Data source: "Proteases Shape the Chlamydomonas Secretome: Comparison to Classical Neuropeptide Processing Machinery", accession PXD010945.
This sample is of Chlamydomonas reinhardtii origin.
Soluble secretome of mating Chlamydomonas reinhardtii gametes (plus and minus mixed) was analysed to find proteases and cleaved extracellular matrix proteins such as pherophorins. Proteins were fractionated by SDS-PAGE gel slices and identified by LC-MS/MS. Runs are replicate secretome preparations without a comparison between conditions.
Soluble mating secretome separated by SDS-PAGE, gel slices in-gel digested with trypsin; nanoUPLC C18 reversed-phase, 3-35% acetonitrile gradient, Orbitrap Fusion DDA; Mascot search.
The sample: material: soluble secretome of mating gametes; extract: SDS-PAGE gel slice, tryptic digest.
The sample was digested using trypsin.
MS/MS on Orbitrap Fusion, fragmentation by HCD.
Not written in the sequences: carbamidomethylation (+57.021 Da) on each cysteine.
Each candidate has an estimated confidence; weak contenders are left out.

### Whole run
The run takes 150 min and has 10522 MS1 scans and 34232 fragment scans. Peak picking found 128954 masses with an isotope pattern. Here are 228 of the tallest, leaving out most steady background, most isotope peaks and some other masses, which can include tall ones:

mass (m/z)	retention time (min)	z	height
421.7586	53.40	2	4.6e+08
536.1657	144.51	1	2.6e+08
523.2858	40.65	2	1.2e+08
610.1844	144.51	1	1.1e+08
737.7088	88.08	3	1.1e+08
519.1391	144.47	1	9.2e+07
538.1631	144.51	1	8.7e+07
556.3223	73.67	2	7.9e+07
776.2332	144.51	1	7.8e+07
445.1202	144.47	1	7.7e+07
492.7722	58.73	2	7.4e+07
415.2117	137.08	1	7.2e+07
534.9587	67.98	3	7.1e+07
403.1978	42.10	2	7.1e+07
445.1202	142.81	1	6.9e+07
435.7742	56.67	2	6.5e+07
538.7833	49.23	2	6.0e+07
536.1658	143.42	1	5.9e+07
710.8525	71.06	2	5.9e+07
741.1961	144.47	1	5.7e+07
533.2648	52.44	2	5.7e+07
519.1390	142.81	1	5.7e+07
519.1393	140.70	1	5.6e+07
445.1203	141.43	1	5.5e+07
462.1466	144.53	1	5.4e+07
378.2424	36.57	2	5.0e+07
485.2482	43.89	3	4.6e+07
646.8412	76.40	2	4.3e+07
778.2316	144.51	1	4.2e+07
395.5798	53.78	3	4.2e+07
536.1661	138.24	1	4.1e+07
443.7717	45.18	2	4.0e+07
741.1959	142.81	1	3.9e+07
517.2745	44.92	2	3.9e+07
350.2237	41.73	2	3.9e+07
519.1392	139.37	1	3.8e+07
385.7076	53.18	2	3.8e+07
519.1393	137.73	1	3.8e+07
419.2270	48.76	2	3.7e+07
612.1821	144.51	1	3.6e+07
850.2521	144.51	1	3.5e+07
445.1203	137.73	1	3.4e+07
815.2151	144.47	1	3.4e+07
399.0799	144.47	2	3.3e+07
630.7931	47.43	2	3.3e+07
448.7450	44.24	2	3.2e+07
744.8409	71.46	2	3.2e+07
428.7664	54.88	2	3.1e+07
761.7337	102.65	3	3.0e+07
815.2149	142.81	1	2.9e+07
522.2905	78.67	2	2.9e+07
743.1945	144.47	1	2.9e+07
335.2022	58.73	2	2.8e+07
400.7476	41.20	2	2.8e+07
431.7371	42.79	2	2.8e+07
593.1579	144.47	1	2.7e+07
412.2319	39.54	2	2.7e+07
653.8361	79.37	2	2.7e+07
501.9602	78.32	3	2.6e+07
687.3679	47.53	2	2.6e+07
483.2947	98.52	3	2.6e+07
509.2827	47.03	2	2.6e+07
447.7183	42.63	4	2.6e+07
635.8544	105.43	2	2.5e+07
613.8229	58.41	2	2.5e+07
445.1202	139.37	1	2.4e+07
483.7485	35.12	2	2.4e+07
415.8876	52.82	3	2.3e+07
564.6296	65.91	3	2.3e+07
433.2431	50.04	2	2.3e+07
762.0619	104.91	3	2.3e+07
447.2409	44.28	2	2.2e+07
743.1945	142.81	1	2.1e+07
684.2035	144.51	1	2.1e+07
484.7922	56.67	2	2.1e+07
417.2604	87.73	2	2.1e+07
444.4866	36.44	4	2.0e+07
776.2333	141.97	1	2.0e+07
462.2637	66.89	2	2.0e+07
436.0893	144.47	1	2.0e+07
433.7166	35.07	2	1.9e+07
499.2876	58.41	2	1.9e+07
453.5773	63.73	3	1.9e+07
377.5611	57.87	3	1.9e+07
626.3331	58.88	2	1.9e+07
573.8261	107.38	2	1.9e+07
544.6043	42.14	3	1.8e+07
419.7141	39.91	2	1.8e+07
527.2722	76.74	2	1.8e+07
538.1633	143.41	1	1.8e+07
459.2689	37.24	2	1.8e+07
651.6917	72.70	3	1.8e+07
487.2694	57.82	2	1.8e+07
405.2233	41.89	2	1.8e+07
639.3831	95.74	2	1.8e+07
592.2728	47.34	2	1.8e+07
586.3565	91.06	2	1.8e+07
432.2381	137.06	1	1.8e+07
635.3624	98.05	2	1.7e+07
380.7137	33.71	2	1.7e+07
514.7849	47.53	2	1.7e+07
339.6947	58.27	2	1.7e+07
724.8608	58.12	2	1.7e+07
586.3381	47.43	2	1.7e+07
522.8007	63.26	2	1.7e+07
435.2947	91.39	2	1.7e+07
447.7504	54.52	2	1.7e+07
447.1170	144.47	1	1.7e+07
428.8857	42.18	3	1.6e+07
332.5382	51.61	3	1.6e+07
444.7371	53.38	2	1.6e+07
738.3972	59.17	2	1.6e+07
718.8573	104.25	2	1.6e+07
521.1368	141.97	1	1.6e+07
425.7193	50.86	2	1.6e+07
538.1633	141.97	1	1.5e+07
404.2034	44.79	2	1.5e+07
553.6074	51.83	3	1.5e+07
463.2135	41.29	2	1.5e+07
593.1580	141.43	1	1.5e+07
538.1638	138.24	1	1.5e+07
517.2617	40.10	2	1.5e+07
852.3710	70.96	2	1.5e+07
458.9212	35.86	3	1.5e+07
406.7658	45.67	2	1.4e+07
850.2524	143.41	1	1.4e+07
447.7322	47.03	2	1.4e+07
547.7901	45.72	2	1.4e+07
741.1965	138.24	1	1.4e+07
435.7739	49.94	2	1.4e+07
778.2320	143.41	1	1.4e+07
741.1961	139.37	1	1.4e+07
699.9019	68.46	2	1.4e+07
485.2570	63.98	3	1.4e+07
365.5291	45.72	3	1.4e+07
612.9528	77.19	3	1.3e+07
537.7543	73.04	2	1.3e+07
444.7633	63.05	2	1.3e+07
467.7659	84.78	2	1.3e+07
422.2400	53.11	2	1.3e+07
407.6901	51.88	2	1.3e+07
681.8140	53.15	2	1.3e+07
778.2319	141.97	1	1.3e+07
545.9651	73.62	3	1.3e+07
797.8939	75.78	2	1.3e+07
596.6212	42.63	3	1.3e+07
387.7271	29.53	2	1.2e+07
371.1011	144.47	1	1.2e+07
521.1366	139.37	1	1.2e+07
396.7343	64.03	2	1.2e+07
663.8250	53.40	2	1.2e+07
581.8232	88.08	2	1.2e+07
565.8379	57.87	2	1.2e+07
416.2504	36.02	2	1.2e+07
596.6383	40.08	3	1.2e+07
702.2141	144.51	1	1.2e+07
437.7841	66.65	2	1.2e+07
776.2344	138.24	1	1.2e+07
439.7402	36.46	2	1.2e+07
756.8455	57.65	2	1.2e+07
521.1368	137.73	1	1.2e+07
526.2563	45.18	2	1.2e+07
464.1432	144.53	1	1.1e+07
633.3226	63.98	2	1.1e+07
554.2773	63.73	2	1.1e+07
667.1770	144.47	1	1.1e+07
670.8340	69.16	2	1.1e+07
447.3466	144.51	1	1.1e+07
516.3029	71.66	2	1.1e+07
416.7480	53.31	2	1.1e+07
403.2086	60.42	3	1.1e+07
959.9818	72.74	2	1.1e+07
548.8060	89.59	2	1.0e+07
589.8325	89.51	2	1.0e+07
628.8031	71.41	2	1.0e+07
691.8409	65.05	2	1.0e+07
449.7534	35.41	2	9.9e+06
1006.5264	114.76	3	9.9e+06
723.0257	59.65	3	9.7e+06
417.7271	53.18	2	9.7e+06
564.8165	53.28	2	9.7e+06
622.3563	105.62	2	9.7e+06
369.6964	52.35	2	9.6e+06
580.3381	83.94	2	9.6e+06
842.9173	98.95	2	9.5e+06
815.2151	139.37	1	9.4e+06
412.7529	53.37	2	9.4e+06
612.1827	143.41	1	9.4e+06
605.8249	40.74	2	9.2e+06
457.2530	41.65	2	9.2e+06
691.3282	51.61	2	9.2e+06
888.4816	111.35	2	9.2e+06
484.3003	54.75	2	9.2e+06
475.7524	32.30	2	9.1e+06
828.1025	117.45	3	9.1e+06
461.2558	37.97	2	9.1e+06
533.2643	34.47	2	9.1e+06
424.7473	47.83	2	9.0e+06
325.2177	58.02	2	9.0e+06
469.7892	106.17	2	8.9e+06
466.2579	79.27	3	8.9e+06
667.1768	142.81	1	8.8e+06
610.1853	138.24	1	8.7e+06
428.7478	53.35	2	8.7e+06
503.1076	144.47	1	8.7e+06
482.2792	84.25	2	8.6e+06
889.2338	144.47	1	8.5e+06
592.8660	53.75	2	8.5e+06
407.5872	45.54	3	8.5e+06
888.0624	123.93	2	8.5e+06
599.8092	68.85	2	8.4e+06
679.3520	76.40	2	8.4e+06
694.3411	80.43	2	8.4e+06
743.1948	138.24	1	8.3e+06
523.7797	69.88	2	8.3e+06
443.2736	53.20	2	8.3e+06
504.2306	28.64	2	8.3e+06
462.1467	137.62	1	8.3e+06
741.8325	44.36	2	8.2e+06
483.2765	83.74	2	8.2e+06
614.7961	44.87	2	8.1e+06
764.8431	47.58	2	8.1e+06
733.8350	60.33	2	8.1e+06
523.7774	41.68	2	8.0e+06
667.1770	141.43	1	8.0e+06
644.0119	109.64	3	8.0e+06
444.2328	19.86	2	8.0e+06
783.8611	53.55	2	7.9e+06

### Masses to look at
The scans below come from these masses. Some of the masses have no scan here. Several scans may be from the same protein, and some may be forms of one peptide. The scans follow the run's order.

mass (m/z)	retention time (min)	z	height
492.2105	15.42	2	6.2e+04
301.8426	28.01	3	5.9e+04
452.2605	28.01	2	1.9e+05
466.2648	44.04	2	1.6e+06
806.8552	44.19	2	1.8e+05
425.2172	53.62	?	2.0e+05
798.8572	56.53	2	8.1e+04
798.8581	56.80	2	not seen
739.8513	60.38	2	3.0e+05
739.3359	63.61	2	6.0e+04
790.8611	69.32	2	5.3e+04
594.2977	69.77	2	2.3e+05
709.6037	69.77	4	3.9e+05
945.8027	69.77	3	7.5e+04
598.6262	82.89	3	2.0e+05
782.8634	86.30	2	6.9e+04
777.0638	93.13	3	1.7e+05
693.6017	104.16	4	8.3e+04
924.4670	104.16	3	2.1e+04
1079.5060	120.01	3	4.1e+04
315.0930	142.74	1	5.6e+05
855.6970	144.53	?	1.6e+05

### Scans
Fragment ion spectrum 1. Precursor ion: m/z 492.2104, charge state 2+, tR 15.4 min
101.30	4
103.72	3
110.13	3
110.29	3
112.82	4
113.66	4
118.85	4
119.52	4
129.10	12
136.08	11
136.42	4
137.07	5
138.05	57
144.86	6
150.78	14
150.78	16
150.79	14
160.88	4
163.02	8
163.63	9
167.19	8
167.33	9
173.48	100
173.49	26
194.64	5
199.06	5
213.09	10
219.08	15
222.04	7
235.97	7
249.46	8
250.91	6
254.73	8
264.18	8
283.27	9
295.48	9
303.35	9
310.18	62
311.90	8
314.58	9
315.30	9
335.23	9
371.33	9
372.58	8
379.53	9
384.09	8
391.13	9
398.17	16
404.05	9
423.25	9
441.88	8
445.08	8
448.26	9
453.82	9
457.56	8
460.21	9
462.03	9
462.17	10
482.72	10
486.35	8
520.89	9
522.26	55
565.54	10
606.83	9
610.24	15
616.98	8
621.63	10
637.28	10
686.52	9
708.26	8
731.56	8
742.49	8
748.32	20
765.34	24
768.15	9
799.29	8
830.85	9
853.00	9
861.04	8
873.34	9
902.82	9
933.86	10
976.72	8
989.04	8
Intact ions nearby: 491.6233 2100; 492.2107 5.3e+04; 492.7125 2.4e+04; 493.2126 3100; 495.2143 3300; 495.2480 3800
Match: AM[Oxidation]QDPDYK
Confidence: high, 99%
Other candidates: n/a
Protein: STI1/HOP DP domain-containing protein (CHLRE_03g173350v5, A0A2K3DX75)
Explained peaks: 129.10 -> y(1)-H2O, 136.08 -> Imm-Y, 219.08 -> b(2), 310.18 -> y(2), 391.13 -> int M[Oxidation]QD, 398.17 -> b(4)-CH4SO, 460.21 -> p-CH4SO++, 462.17 -> b(4), 522.26 -> y(4), 610.24 -> b(6)-CH4SO, 637.28 -> y(5), 748.32 -> y(6)-NH3, 765.34 -> y(6)

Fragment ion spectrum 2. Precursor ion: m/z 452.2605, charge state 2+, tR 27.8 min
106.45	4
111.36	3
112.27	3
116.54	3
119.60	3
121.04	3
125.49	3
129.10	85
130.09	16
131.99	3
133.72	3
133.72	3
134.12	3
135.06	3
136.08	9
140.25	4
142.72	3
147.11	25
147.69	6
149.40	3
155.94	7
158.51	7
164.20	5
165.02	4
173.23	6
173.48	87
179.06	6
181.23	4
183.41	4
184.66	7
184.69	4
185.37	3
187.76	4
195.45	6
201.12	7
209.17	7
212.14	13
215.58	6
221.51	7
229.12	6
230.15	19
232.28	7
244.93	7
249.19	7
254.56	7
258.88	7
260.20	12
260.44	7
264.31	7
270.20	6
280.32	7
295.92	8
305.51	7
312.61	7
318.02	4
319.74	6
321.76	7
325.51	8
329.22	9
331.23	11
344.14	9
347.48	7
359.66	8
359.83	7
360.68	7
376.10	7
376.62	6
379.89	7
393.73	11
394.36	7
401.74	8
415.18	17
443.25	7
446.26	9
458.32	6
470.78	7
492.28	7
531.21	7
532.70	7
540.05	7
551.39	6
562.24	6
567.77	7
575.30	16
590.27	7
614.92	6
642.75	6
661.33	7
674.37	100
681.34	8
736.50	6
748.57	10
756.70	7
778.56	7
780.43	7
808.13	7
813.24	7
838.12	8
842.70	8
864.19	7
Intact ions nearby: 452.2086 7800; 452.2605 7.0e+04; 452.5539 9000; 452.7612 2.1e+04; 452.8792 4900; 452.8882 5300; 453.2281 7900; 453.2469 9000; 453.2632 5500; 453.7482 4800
Match: TKVEDALK
Confidence: high, 99%
Other candidates: n/a
Protein: STI1/HOP DP domain-containing protein (CHLRE_03g173350v5, A0A2K3DX75)
Explained peaks: 129.10 -> y(1)-H2O, 130.09 -> y(1)-NH3, 147.11 -> y(1), 212.14 -> b(2)-H2O, 230.15 -> b(2), 260.20 -> y(2), 329.22 -> b(3), 331.23 -> y(3), 344.14 -> int VED, 401.74 -> y(7)++, 415.18 -> int VEDA, 443.25 -> p-H2O++, 446.26 -> y(4), 575.30 -> y(5), 674.37 -> y(6)

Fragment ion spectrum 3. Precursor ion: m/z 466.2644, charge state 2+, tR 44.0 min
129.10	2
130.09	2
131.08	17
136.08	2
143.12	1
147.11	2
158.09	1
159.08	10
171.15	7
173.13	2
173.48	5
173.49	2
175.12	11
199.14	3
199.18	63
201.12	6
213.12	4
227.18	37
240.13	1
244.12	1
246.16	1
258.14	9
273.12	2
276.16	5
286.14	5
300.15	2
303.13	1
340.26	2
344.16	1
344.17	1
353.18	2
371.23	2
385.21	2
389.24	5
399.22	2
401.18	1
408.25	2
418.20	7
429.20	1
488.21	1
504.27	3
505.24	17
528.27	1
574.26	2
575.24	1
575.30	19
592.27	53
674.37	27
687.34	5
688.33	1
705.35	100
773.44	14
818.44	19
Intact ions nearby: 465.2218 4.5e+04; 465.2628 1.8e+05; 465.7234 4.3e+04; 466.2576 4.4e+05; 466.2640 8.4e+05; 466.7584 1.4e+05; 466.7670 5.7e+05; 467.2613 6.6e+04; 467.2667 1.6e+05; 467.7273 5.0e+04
Match: ILLSSGADR
Confidence: high, 99%
Other candidates: n/a
Protein: STI1/HOP DP domain-containing protein (CHLRE_03g173350v5, A0A2K3DX75)
Explained peaks: 158.09 -> y(1)-NH3, 173.13 -> int LS-CO, 175.12 -> y(1), 199.18 -> a(2), 201.12 -> int LS, 227.18 -> b(2), 244.12 -> y(5)-H2O++, 273.12 -> y(2)-NH3, 303.13 -> int SSGA, 340.26 -> b(3), 344.16 -> y(3)-NH3, 344.17 -> y(7)-H2O++, 353.18 -> y(7)++, 401.18 -> y(4)-NH3, 418.20 -> y(4), 488.21 -> y(5)-NH3, 505.24 -> y(5), 574.26 -> y(6)-H2O, 575.24 -> y(6)-NH3, 592.27 -> y(6), 687.34 -> y(7)-H2O, 688.33 -> y(7)-NH3, 705.35 -> y(7), 818.44 -> y(8)
Looks chimeric with: SAVVADIEK, 2+, precursor 466.26. Ions: 147.11 -> y(1), 159.08 -> b(2), 258.14 -> b(3), 276.16 -> y(2), 389.24 -> y(3), 504.27 -> y(4), 575.30 -> y(5), 674.37 -> y(6), 773.44 -> y(7)

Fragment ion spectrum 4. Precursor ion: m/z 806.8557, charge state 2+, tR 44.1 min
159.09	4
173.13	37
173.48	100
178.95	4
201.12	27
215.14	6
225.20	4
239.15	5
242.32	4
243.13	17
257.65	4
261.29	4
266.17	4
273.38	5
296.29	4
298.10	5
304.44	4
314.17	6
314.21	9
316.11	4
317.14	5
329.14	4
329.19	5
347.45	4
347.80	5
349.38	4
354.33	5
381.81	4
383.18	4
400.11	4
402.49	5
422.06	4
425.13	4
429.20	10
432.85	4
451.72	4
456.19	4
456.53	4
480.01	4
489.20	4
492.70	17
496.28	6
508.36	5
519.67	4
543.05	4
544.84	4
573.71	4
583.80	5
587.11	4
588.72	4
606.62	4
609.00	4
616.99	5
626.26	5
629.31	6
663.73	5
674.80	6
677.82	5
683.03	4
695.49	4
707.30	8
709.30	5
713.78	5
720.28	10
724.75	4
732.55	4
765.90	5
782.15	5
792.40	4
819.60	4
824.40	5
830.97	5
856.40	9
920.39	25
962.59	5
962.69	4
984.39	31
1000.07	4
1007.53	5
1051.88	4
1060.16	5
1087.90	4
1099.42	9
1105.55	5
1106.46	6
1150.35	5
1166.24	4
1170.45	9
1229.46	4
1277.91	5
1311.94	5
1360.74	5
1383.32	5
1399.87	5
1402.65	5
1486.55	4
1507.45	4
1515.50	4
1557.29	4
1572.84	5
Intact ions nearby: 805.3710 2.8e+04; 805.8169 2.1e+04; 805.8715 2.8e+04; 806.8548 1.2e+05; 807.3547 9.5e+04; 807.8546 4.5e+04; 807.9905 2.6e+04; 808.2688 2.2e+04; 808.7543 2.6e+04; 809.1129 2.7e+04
Match: SIIEADPNM[Oxidation]ANM[Dioxidation]MK
Confidence: very low, 20%
Other candidates: SIIEADPNM[Oxidation]ANMM[Dioxidation]K - very low, 20%
The peaks do not settle the modification site.
Protein: STI1/HOP DP domain-containing protein (CHLRE_03g173350v5, A0A2K3DX75), if the peptide is right
Explained peaks (first sequence): 173.13 -> a(2), 201.12 -> b(2), 298.10 -> int EAD-H2O, 314.17 -> int IEA, 314.21 -> b(3), 316.11 -> int EAD, 429.20 -> int IEAD, 492.70 -> y(8)++, 496.28 -> b(5)-H2O, 626.26 -> y(5), 629.31 -> b(6), 709.30 -> y(6)-CH4SO, 920.39 -> y(8)-CH4SO, 984.39 -> y(8), 1099.42 -> y(9), 1106.46 -> y(10)-CH4SO, 1170.45 -> y(10)

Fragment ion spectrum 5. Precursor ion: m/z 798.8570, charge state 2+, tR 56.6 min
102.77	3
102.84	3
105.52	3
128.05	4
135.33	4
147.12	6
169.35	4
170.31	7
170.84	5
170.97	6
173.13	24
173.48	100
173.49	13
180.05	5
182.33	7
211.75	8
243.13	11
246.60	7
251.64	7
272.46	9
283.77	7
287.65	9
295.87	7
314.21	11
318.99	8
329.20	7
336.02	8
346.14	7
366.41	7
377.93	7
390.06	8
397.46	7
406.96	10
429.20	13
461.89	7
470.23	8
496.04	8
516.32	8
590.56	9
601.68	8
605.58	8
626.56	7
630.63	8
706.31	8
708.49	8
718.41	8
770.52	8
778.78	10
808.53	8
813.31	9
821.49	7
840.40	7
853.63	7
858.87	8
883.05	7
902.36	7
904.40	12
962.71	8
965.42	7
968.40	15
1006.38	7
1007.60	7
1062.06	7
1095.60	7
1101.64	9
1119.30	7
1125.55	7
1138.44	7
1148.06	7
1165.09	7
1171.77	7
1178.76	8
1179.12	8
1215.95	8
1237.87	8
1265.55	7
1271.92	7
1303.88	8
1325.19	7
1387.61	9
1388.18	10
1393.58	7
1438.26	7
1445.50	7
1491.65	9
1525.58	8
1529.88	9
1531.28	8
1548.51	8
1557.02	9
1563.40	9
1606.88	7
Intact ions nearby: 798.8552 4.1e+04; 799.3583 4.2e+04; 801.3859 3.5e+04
Match: SIIEADPNMANM[Oxidation]M[Oxidation]K
Confidence: very low, 25%
Other candidates: SIIEADPNM[Oxidation]ANM[Oxidation]MK - very low, 15%; SIIEADPNM[Oxidation]ANMM[Oxidation]K - very low, 15%
The peaks do not settle the modification site.
Protein: STI1/HOP DP domain-containing protein (CHLRE_03g173350v5, A0A2K3DX75), if the peptide is right
Explained peaks (first sequence): 173.13 -> a(2), 314.21 -> b(3), 840.40 -> b(8), 904.40 -> y(8)-CH4SO, 968.40 -> y(8), 1491.65 -> y(13)-H2O

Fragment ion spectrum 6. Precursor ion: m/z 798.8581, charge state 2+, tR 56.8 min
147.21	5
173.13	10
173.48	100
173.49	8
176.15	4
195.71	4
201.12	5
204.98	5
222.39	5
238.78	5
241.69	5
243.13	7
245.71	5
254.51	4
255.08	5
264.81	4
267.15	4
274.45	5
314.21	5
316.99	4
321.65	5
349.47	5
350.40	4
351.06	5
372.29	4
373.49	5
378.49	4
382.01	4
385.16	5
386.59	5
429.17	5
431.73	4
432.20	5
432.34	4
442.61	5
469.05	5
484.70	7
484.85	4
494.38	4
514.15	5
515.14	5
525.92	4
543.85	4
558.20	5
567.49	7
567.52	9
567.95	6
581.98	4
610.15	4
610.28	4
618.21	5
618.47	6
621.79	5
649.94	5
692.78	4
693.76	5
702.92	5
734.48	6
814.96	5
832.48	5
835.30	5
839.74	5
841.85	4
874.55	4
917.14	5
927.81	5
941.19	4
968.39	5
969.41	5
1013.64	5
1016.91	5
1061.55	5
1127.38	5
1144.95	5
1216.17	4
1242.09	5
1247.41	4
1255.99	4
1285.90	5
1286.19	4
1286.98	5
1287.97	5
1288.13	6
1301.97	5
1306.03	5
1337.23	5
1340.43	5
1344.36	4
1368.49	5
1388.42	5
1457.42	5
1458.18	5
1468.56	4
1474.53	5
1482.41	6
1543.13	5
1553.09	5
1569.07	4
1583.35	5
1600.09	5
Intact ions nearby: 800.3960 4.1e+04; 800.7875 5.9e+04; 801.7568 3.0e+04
Match: SIIEADPNM[Oxidation]ANMM[Oxidation]K
Confidence: low, 40%
Other candidates: SIIEADPNM[Oxidation]ANM[Oxidation]MK - low, 40%; SIIEADPNMANM[Oxidation]M[Oxidation]K - very low, 10%
The peaks do not settle the modification site.
Protein: STI1/HOP DP domain-containing protein (CHLRE_03g173350v5, A0A2K3DX75)
Explained peaks (first sequence): 173.13 -> a(2), 201.12 -> b(2), 314.21 -> b(3), 484.70 -> y(8)++, 610.28 -> y(5), 968.39 -> y(8), 969.41 -> y(8) isotope

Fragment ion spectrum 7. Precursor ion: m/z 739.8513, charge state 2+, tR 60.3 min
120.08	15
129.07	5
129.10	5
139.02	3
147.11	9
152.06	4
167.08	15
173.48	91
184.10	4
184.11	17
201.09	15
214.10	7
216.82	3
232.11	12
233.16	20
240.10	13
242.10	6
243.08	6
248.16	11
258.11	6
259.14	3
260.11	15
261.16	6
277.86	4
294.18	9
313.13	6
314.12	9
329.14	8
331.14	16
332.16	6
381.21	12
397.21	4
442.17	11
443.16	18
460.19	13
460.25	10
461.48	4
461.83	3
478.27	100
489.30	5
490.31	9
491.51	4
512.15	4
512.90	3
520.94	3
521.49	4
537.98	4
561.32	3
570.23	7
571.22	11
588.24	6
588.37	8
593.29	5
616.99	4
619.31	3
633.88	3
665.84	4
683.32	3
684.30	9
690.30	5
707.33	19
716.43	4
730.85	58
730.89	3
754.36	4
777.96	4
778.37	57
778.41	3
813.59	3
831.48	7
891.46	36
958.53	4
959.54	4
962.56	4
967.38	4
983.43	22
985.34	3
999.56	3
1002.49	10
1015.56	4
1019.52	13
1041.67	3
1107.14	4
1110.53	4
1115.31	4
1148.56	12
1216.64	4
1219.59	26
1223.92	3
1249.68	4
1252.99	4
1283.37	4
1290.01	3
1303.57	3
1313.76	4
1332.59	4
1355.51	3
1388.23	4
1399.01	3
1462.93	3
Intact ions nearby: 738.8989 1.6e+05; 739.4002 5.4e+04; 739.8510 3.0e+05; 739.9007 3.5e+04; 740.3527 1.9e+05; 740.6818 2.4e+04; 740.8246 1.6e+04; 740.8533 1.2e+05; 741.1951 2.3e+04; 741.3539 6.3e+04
Match: QMAEQIANDPSFK
Confidence: high, 99%
Other candidates: n/a
Protein: STI1/HOP DP domain-containing protein (CHLRE_03g173350v5, A0A2K3DX75)
Explained peaks: 120.08 -> Imm-F, 129.10 -> y(1)-H2O, 147.11 -> y(1), 201.09 -> int AE, 232.11 -> a(2), 240.10 -> int EQ-H2O, 242.10 -> b(2)-H2O, 243.08 -> b(2)-NH3, 258.11 -> int EQ, 260.11 -> b(2), 294.18 -> y(2), 313.13 -> b(3)-H2O, 314.12 -> b(3)-NH3, 329.14 -> int AEQ, 331.14 -> b(3), 332.16 -> int PSF, 381.21 -> y(3), 442.17 -> b(4)-H2O, 443.16 -> b(4)-NH3, 460.19 -> b(4), 460.25 -> y(4)-H2O, 478.27 -> y(4), 570.23 -> b(5)-H2O, 571.22 -> b(5)-NH3, 588.24 -> b(5), 593.29 -> y(5), 683.32 -> b(6)-H2O, 684.30 -> b(6)-NH3, 690.30 -> y(6)-NH3, 707.33 -> y(6), 730.85 -> p-H2O++, 754.36 -> b(7)-H2O, 778.37 -> y(7), 891.46 -> y(8), 983.43 -> b(9)-H2O, 1002.49 -> y(9)-NH3, 1019.52 -> y(9), 1148.56 -> y(10), 1219.59 -> y(11), 1332.59 -> b(12)
Looks chimeric with: FLEQQNQVLQTK, 2+, precursor 738.40. Ions: 248.16 -> y(2), 261.16 -> b(2), 489.30 -> y(4), 588.37 -> y(5), 716.43 -> y(6), 958.53 -> y(8)

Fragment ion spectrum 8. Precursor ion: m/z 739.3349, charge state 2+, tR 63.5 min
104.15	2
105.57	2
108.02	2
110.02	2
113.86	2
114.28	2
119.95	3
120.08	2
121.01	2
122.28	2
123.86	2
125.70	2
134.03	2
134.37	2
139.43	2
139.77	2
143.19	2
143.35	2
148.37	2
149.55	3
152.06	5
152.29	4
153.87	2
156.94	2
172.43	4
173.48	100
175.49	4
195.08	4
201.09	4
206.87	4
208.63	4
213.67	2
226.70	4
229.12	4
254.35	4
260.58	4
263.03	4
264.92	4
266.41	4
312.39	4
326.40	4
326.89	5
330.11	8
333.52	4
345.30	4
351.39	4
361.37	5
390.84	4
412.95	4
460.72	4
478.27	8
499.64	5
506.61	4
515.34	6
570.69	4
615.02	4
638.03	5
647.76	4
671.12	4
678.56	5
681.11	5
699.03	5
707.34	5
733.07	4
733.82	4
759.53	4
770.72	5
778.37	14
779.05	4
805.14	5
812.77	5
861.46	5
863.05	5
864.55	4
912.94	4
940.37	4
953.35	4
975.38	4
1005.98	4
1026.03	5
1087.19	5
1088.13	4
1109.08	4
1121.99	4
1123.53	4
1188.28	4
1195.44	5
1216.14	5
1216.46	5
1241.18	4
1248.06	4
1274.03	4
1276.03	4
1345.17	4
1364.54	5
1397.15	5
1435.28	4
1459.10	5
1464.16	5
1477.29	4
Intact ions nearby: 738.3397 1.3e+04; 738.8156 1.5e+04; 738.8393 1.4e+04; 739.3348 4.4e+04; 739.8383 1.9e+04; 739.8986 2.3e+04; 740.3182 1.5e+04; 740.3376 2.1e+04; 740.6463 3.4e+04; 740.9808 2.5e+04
Compared with scan 7, this peptide measures about 1.03 Da lighter. Shared peaks include that scan's y(4), y(6) and y(7). Shifted by that mass: scan 7's b(3) to 330.11.
Match: [Gln->pyro-Glu]-QM[Oxidation]AEQIANDPSFK
Confidence: fairly high, 90%
Other candidates: n/a
Protein: STI1/HOP DP domain-containing protein (CHLRE_03g173350v5, A0A2K3DX75)
Explained peaks: 120.08 -> Imm-F, 195.08 -> b(2)-CH4SO, 330.11 -> b(3), 478.27 -> y(4), 707.34 -> y(6), 778.37 -> y(7)

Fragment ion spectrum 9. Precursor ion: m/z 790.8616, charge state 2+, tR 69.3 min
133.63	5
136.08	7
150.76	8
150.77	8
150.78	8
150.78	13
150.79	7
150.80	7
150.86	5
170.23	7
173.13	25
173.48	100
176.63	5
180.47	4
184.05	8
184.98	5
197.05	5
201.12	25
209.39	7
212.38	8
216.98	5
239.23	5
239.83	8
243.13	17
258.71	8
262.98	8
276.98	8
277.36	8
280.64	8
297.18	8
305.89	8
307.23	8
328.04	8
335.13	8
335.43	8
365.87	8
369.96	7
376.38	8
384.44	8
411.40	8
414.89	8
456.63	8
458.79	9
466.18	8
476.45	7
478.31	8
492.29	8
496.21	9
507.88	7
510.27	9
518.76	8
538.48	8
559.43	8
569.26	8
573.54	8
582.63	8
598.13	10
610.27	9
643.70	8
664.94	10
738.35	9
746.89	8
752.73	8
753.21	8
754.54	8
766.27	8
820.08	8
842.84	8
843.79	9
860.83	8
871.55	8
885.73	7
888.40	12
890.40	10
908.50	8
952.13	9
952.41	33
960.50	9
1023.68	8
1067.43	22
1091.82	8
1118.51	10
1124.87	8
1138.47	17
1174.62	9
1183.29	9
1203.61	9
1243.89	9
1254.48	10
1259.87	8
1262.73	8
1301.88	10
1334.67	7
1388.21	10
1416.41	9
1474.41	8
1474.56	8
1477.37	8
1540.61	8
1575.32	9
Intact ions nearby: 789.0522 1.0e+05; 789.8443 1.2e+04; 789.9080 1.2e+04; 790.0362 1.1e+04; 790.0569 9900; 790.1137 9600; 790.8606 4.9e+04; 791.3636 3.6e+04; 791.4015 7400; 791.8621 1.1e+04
Match: SIIEADPNMANM[Oxidation]MK
Confidence: low, 45%
Other candidates: SIIEADPNMANMM[Oxidation]K - low, 45%
The peaks do not settle the modification site.
Protein: STI1/HOP DP domain-containing protein (CHLRE_03g173350v5, A0A2K3DX75)
Explained peaks (first sequence): 173.13 -> a(2), 201.12 -> b(2), 610.27 -> y(5), 888.40 -> y(8)-CH4SO, 952.41 -> y(8), 1067.43 -> y(9), 1138.47 -> y(10)

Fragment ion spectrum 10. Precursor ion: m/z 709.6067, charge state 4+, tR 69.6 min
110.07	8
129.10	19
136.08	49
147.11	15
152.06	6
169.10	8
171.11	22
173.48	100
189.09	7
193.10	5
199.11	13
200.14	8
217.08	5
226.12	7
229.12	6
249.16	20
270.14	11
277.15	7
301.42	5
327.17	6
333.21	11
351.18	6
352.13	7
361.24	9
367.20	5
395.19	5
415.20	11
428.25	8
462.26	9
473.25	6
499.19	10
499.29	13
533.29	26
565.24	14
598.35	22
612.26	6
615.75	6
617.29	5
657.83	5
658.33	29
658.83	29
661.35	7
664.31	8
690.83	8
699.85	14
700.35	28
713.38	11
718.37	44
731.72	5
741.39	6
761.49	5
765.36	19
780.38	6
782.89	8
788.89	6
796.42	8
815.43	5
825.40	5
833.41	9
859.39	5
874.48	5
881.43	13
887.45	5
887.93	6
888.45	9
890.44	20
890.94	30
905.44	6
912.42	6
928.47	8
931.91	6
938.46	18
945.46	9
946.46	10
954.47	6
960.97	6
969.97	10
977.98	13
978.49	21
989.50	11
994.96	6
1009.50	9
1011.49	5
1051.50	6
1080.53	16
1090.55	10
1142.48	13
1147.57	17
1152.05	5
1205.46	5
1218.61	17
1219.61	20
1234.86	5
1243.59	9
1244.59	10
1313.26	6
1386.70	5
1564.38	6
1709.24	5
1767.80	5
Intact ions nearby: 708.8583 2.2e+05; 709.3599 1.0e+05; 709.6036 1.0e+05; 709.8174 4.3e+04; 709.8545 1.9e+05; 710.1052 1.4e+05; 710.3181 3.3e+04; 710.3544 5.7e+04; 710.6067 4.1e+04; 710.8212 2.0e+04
Match: AKLDAVDTNQNTALHYAAGYGQAESVK
Confidence: high, 99%
Other candidates: n/a
Protein: STI1/HOP DP domain-containing protein (CHLRE_03g173350v5, A0A2K3DX75)
Explained peaks: 110.07 -> Imm-H, 129.10 -> y(1)-H2O, 136.08 -> Imm-Y, 147.11 -> y(1), 200.14 -> b(2), 333.21 -> y(3), 351.18 -> y(7)-NH3++, 428.25 -> b(4), 462.26 -> y(4), 499.29 -> b(5), 533.29 -> y(5), 598.35 -> b(6), 661.35 -> y(6), 690.83 -> y(13)++, 713.38 -> b(7), 718.37 -> y(7), 782.89 -> y(15)++, 796.42 -> b(8)-H2O, 833.41 -> y(16)++, 881.43 -> y(8), 890.44 -> y(17)++, 890.94 -> y(17)++ isotope, 905.44 -> b(17)-NH3++, 928.47 -> b(9), 938.46 -> y(9), 945.46 -> y(18)-H2O++, 954.47 -> y(18)++, 977.98 -> b(19)++, 978.49 -> b(19)++ isotope, 1009.50 -> y(10), 1011.49 -> y(19)++, 1080.53 -> y(11), 1152.05 -> b(22)++, 1243.59 -> y(12), 1244.59 -> y(12) isotope
Looks chimeric with: TPAGTTFSYETLK, 2+, precursor 708.36. Ions: 199.11 -> b(2), 270.14 -> b(3), 327.17 -> b(4), 361.24 -> y(3), 887.45 -> y(7)

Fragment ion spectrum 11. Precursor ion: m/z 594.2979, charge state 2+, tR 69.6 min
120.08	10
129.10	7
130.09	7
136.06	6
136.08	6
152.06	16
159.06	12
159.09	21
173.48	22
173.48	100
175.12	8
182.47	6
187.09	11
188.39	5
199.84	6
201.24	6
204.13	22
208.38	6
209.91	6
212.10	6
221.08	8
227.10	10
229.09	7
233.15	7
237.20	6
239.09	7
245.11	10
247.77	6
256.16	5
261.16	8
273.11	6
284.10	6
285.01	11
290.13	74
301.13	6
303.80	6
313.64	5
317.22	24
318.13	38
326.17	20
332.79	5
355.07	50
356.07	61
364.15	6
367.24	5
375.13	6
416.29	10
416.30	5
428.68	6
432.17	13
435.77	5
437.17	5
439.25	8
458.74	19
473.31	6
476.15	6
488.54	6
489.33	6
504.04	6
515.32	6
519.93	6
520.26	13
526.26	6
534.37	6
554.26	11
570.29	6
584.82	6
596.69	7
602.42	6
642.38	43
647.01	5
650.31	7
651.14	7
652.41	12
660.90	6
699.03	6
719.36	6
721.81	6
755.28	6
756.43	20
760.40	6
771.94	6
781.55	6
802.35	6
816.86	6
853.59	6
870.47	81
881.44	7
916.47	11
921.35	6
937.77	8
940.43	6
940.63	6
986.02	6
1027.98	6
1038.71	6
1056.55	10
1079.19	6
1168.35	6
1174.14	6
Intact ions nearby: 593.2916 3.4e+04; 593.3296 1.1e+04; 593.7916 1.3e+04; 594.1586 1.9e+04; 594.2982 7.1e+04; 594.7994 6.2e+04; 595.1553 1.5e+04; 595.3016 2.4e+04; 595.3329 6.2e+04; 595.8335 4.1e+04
Match: MWNNPEVLGK
Confidence: high, 99%
Other candidates: n/a
Protein: STI1/HOP DP domain-containing protein (CHLRE_03g173350v5, A0A2K3DX75)
Explained peaks: 129.10 -> y(1)-H2O, 130.09 -> y(1)-NH3, 159.09 -> Imm-W, 204.13 -> y(2), 290.13 -> a(2), 317.22 -> y(3), 318.13 -> b(2), 326.17 -> int PEV, 416.29 -> y(4), 432.17 -> b(3), 439.25 -> int PEVL, 520.26 -> y(9)-NH3++, 642.38 -> y(6), 755.28 -> b(6)-NH3, 756.43 -> y(7), 870.47 -> y(8), 1056.55 -> y(9)

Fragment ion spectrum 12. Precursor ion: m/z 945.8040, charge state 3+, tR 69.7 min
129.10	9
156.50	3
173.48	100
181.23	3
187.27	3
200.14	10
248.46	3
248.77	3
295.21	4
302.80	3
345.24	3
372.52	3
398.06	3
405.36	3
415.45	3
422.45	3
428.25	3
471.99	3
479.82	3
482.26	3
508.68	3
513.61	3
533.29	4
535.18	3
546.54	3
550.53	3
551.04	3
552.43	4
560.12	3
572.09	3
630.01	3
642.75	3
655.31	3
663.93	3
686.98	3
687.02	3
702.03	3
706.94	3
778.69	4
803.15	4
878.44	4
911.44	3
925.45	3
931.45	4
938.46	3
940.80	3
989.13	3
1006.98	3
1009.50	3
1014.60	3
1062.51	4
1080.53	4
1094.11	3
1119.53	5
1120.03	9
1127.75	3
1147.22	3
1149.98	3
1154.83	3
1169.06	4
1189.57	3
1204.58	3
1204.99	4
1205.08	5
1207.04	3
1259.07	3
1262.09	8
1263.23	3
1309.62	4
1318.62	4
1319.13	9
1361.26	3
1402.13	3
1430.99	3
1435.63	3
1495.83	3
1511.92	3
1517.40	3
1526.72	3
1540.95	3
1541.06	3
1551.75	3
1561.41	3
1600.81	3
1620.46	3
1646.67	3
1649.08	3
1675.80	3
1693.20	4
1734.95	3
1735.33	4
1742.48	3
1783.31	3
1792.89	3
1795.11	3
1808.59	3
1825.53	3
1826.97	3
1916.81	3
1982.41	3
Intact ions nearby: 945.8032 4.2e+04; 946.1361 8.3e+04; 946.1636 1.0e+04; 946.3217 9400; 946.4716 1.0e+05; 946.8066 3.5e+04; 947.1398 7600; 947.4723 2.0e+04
Same neutral mass as scan 10, in a different charge state and at about the same time. The peaks in common include scan 10's b(2), b(4), y(5), y(9), y(10) and y(11).
Match: AKLDAVDTNQNTALHYAAGYGQAESVK
Confidence: fairly high, 90%
Other candidates: n/a
Protein: STI1/HOP DP domain-containing protein (CHLRE_03g173350v5, A0A2K3DX75)
Explained peaks: 129.10 -> y(1)-H2O, 200.14 -> b(2), 295.21 -> b(3)-H2O, 428.25 -> b(4), 482.26 -> b(5)-NH3, 533.29 -> y(5), 878.44 -> b(16)++, 911.44 -> b(9)-NH3, 938.46 -> y(9), 1009.50 -> y(10), 1080.53 -> y(11), 1119.53 -> y(21)++, 1120.03 -> y(21)++ isotope, 1169.06 -> y(22)++, 1204.58 -> y(23)++, 1205.08 -> y(23)++ isotope, 1262.09 -> y(24)++, 1309.62 -> y(25)-H2O++, 1318.62 -> y(25)++, 1319.13 -> y(25)++ isotope

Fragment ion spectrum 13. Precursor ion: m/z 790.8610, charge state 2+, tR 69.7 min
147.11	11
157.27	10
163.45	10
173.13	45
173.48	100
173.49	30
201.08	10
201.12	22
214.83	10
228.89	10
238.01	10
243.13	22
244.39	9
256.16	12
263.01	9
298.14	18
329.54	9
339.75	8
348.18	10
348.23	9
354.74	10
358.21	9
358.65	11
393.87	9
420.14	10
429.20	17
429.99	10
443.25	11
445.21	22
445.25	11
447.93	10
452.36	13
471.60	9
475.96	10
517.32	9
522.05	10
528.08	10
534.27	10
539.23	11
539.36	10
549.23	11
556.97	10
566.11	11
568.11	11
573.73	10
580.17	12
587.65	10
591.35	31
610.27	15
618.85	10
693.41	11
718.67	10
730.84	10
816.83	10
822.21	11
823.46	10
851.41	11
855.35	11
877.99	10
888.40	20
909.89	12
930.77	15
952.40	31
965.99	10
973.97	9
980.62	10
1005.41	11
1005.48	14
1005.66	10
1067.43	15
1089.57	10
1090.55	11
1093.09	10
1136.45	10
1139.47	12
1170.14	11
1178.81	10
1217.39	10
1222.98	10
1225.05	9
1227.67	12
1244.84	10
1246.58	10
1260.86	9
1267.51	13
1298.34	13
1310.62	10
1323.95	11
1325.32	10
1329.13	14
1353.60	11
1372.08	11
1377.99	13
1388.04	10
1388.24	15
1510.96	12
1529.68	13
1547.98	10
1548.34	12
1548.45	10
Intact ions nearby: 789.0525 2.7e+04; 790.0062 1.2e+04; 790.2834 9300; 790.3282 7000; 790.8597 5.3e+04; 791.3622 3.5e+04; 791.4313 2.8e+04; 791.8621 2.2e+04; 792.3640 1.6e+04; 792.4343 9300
Match: SIIEADPNMANM[Oxidation]MK
Confidence: low, 45%
Other candidates: SIIEADPNMANMM[Oxidation]K - low, 45%
The peaks do not settle the modification site.
Protein: STI1/HOP DP domain-containing protein (CHLRE_03g173350v5, A0A2K3DX75)
Explained peaks (first sequence): 147.11 -> y(1), 173.13 -> a(2), 201.12 -> b(2), 443.25 -> b(4), 539.23 -> y(4), 610.27 -> y(5), 855.35 -> y(7), 888.40 -> y(8)-CH4SO, 952.40 -> y(8), 1067.43 -> y(9), 1267.51 -> y(11)

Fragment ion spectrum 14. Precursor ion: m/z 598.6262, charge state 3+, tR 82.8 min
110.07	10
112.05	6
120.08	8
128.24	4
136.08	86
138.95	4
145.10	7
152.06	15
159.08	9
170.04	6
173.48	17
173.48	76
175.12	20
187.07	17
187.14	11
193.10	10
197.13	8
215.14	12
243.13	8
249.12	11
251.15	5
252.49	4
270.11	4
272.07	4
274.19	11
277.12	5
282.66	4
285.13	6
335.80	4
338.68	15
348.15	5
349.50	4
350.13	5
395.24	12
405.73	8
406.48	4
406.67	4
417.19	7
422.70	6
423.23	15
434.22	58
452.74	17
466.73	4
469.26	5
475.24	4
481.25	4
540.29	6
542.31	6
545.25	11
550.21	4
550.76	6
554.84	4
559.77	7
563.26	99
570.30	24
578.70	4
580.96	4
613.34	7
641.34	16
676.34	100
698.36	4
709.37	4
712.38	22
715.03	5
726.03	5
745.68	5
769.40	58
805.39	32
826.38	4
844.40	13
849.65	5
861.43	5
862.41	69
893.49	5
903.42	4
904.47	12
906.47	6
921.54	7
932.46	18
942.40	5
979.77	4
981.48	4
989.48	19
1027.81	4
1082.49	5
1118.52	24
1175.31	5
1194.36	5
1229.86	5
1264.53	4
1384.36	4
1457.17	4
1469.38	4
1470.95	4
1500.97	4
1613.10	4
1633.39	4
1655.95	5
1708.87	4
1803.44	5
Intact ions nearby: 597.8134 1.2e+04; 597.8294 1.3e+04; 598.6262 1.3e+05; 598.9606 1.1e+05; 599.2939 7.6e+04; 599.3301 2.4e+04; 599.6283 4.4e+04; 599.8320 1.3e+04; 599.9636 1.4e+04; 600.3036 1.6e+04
Match: TALHFAAGYGELECVR
Confidence: fairly high, 95%
Other candidates: n/a
Protein: STI1/HOP DP domain-containing protein (CHLRE_03g173350v5, A0A2K3DX75)
Explained peaks: 110.07 -> Imm-H, 120.08 -> Imm-F, 136.08 -> Imm-Y, 145.10 -> a(2), 159.08 -> int GE-CO, 175.12 -> y(1), 187.07 -> int GE, 215.14 -> int EL-CO, 243.13 -> int EL, 251.15 -> int LH, 274.19 -> y(2), 285.13 -> int HF, 338.68 -> y(5)++, 350.13 -> int YGE, 395.24 -> a(4), 417.19 -> y(3)-NH3, 422.70 -> y(7)-H2O++, 423.23 -> b(4), 434.22 -> y(3), 466.73 -> b(9)++, 469.26 -> int ALHF, 542.31 -> a(5), 545.25 -> y(4)-H2O, 550.76 -> b(11)-H2O++, 559.77 -> b(11)++, 563.26 -> y(4), 570.30 -> b(5), 613.34 -> a(6), 641.34 -> b(6), 676.34 -> y(5), 712.38 -> b(7), 769.40 -> b(8), 805.39 -> y(6), 844.40 -> y(7)-H2O, 862.41 -> y(7), 904.47 -> a(9), 932.46 -> b(9), 989.48 -> b(10), 1082.49 -> y(9), 1118.52 -> b(11)

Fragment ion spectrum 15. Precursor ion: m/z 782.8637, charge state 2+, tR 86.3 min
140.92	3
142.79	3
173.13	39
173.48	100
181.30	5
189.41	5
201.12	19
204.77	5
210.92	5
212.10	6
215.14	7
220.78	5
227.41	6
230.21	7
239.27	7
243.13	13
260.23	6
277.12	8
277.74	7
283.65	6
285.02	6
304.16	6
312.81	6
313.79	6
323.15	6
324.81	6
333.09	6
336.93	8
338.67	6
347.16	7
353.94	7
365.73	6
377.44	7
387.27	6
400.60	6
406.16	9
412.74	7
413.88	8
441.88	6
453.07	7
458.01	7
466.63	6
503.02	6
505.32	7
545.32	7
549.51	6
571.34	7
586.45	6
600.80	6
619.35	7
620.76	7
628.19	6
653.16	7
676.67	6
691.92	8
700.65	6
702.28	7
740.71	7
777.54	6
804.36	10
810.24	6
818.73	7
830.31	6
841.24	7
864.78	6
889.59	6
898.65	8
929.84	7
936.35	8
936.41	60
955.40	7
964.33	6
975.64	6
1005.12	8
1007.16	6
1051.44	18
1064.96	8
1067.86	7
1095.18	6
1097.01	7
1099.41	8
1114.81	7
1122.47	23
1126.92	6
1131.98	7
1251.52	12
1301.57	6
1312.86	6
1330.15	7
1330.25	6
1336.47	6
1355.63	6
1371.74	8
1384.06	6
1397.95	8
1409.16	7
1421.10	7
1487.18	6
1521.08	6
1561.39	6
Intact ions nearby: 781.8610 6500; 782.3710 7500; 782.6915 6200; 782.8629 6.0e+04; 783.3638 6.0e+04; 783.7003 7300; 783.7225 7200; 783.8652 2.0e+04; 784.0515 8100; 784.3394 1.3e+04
Match: SIIEADPNMANMMK
Confidence: fairly high, 90%
Other candidates: n/a
Protein: STI1/HOP DP domain-containing protein (CHLRE_03g173350v5, A0A2K3DX75)
Explained peaks: 173.13 -> a(2), 201.12 -> b(2), 936.41 -> y(8), 1051.44 -> y(9), 1122.47 -> y(10), 1251.52 -> y(11)

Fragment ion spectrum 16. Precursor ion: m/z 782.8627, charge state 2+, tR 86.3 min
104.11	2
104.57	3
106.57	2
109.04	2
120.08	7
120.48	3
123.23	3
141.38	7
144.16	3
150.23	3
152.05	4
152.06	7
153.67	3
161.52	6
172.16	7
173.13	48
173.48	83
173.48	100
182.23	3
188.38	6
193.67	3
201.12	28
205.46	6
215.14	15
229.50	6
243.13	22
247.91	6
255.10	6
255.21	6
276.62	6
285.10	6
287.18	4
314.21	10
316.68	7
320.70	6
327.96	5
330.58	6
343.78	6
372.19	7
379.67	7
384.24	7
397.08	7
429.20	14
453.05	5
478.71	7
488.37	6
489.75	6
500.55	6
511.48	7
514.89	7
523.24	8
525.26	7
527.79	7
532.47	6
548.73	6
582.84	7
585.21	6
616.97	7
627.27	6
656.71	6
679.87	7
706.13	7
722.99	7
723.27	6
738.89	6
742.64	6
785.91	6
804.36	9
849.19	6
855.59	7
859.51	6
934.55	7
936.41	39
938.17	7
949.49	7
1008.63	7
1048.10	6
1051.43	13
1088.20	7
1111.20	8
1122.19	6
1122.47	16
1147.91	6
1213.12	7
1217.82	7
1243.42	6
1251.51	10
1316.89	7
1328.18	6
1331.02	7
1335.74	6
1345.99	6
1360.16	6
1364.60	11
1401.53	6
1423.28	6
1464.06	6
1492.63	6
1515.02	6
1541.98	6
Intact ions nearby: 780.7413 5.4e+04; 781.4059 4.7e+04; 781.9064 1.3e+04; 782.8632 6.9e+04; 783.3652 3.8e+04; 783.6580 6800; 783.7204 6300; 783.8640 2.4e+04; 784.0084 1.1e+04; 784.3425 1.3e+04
The same precursor as scan 15 and at about the same time. Shared peaks include that scan's b(2), y(8), y(9), y(10) and y(11).
Match: SIIEADPNMANMMK
Confidence: fairly high, 90%
Other candidates: n/a
Protein: STI1/HOP DP domain-containing protein (CHLRE_03g173350v5, A0A2K3DX75)
Explained peaks: 173.13 -> a(2), 201.12 -> b(2), 314.21 -> b(3), 523.24 -> y(4), 936.41 -> y(8), 1051.43 -> y(9), 1122.47 -> y(10), 1251.51 -> y(11), 1364.60 -> y(12)

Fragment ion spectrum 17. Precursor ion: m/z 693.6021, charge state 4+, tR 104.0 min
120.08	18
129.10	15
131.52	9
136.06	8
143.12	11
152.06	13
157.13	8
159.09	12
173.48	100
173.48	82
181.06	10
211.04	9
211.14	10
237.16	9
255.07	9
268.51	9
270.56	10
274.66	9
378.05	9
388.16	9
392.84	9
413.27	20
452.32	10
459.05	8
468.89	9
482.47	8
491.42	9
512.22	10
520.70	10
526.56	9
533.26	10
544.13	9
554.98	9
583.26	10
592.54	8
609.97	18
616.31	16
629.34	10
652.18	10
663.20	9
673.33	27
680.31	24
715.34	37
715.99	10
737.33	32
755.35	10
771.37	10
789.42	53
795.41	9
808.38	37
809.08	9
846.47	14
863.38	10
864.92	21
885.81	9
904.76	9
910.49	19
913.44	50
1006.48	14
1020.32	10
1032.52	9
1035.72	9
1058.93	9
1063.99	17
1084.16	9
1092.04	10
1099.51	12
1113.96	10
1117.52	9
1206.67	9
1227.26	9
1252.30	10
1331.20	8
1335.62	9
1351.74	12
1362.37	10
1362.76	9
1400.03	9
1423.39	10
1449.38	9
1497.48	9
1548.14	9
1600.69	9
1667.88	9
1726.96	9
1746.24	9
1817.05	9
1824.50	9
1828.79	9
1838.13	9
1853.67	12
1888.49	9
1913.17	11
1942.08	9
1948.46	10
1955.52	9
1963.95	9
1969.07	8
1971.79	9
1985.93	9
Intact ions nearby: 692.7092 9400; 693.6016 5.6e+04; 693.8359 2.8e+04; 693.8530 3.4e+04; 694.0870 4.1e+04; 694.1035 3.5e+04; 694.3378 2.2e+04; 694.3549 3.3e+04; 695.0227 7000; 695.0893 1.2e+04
Match: GLKDDPELKPILEELESQGPAAM[Oxidation]M[Oxidation]K
Confidence: fairly high, 90%
Other candidates: n/a
Protein: STI1/HOP DP domain-containing protein (CHLRE_03g173350v5, A0A2K3DX75)
Explained peaks: 129.10 -> y(1)-H2O, 143.12 -> a(2), 512.22 -> y(4), 583.26 -> y(5), 616.31 -> y(6)-CH4SO, 673.33 -> y(7)-CH4SO, 680.31 -> y(6), 737.33 -> y(7), 755.35 -> b(7), 789.42 -> b(14)++, 910.49 -> b(16)++, 1206.67 -> b(11)

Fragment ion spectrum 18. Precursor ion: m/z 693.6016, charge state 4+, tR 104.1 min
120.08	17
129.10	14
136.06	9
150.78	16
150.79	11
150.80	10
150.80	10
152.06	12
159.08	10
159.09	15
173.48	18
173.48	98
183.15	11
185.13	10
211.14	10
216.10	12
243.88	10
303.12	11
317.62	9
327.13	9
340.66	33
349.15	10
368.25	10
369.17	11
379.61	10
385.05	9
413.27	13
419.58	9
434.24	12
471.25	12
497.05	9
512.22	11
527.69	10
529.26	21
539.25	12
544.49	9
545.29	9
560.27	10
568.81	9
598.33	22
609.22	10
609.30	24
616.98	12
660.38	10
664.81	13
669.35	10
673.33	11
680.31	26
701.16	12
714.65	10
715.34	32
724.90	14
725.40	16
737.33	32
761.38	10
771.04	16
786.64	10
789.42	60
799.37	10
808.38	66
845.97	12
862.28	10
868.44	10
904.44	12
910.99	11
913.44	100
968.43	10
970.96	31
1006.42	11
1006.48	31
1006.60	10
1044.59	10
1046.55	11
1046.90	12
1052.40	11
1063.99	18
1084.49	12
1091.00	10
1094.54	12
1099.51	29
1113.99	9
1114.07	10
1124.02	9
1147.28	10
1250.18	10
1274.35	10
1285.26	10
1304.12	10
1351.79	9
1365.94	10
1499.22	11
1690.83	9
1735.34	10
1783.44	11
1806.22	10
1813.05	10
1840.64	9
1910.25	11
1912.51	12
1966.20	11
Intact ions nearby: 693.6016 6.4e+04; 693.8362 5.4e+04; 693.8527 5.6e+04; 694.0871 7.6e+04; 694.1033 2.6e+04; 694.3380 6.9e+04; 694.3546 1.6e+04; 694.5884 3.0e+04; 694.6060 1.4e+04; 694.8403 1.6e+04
Same precursor as scan 17 and at about the same time. The peaks in common include scan 17's b(14)++, y(4), y(6) and y(7).
Match: GLKDDPELKPILEELESQGPAAM[Oxidation]M[Oxidation]K
Confidence: fairly high, 90%
Other candidates: n/a
Protein: STI1/HOP DP domain-containing protein (CHLRE_03g173350v5, A0A2K3DX75)
Explained peaks: 129.10 -> y(1)-H2O, 340.66 -> y(6)++, 369.17 -> y(7)++, 512.22 -> y(4), 529.26 -> b(5), 660.38 -> b(12)++, 673.33 -> y(7)-CH4SO, 680.31 -> y(6), 724.90 -> b(13)++, 725.40 -> b(13)++ isotope, 737.33 -> y(7), 789.42 -> b(14)++, 845.97 -> b(15)++, 868.44 -> b(8), 1046.55 -> b(19)++

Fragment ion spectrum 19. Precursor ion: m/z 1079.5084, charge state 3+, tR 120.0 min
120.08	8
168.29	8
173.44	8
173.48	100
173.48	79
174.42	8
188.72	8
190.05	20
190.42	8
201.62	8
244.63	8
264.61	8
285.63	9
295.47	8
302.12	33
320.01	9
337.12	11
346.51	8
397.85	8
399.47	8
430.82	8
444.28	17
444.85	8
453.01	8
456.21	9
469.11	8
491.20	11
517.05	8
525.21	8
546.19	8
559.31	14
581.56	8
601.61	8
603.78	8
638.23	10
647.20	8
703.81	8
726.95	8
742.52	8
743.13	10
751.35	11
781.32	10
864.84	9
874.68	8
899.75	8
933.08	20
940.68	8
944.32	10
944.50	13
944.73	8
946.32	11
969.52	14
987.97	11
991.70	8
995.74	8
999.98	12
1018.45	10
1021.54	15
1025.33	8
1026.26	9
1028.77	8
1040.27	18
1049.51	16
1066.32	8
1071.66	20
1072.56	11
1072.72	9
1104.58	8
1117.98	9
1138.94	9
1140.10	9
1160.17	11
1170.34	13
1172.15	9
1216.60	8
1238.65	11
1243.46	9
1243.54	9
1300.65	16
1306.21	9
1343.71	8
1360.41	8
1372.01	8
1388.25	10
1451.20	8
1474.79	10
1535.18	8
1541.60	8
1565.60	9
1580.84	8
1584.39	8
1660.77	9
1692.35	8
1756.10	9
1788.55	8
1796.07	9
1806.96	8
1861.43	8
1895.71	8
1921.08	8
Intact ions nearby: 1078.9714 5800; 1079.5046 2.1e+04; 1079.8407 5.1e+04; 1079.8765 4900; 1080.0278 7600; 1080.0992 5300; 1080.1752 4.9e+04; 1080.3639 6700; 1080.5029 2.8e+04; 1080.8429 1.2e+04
Match: [Acetyl]-M[Oxidation]FPGM[Oxidation]PAGPGGPGGAGAFDFSALQSALNDPSIK
Confidence: fairly high, 90%
Other candidates: n/a
Protein: STI1/HOP DP domain-containing protein (CHLRE_03g173350v5, A0A2K3DX75)
Explained peaks: 120.08 -> Imm-F, 190.05 -> b(1), 337.12 -> b(2), 444.28 -> y(4), 491.20 -> b(4), 559.31 -> y(5), 638.23 -> b(5), 944.50 -> y(9), 1072.56 -> y(10), 1343.71 -> y(13)

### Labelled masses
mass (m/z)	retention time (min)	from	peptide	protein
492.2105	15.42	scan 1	AM[Oxidation]QDPDYK	STI1/HOP DP domain-containing protein (A0A2K3DX75)
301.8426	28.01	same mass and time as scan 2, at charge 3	TKVEDALK	STI1/HOP DP domain-containing protein (A0A2K3DX75)
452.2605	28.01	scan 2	TKVEDALK	STI1/HOP DP domain-containing protein (A0A2K3DX75)
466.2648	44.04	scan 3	ILLSSGADR	STI1/HOP DP domain-containing protein (A0A2K3DX75)
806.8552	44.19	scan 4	SIIEADPNM[Oxidation]ANM[Dioxidation]MK (only a guess)	STI1/HOP DP domain-containing protein (A0A2K3DX75), if the peptide is right
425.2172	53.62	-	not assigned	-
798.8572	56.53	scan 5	SIIEADPNMANM[Oxidation]M[Oxidation]K (only a guess)	STI1/HOP DP domain-containing protein (A0A2K3DX75), if the peptide is right
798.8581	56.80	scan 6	SIIEADPNM[Oxidation]ANMM[Oxidation]K (site uncertain)	STI1/HOP DP domain-containing protein (A0A2K3DX75)
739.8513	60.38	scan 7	QMAEQIANDPSFK	STI1/HOP DP domain-containing protein (A0A2K3DX75)
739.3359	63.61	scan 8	[Gln->pyro-Glu]-QM[Oxidation]AEQIANDPSFK	STI1/HOP DP domain-containing protein (A0A2K3DX75)
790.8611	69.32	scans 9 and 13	SIIEADPNMANM[Oxidation]MK (site uncertain)	STI1/HOP DP domain-containing protein (A0A2K3DX75)
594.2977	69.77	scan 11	MWNNPEVLGK	STI1/HOP DP domain-containing protein (A0A2K3DX75)
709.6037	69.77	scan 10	AKLDAVDTNQNTALHYAAGYGQAESVK	STI1/HOP DP domain-containing protein (A0A2K3DX75)
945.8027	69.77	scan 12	AKLDAVDTNQNTALHYAAGYGQAESVK	STI1/HOP DP domain-containing protein (A0A2K3DX75)
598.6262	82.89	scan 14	TALHFAAGYGELECVR	STI1/HOP DP domain-containing protein (A0A2K3DX75)
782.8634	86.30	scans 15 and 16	SIIEADPNMANMMK	STI1/HOP DP domain-containing protein (A0A2K3DX75)
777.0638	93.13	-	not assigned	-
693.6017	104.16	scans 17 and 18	GLKDDPELKPILEELESQGPAAM[Oxidation]M[Oxidation]K	STI1/HOP DP domain-containing protein (A0A2K3DX75)
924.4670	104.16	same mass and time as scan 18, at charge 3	GLKDDPELKPILEELESQGPAAM[Oxidation]M[Oxidation]K	STI1/HOP DP domain-containing protein (A0A2K3DX75)
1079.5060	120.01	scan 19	[Acetyl]-M[Oxidation]FPGM[Oxidation]PAGPGGPGGAGAFDFSALQSALNDPSIK	STI1/HOP DP domain-containing protein (A0A2K3DX75)
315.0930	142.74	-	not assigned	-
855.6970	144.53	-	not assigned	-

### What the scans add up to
- Scans 1, 2, 3, 6, 7, 8, 9, 10, 11, 12, 13, 14, 15, 16, 17, 18 and 19: 10 peptides of STI1/HOP DP domain-containing protein (CHLRE_03g173350v5, A0A2K3DX75). These scans cover residues 1-46, 147-211, 277-292 and 299-334 of its 373 residues. Scans 4 and 5 may belong here too.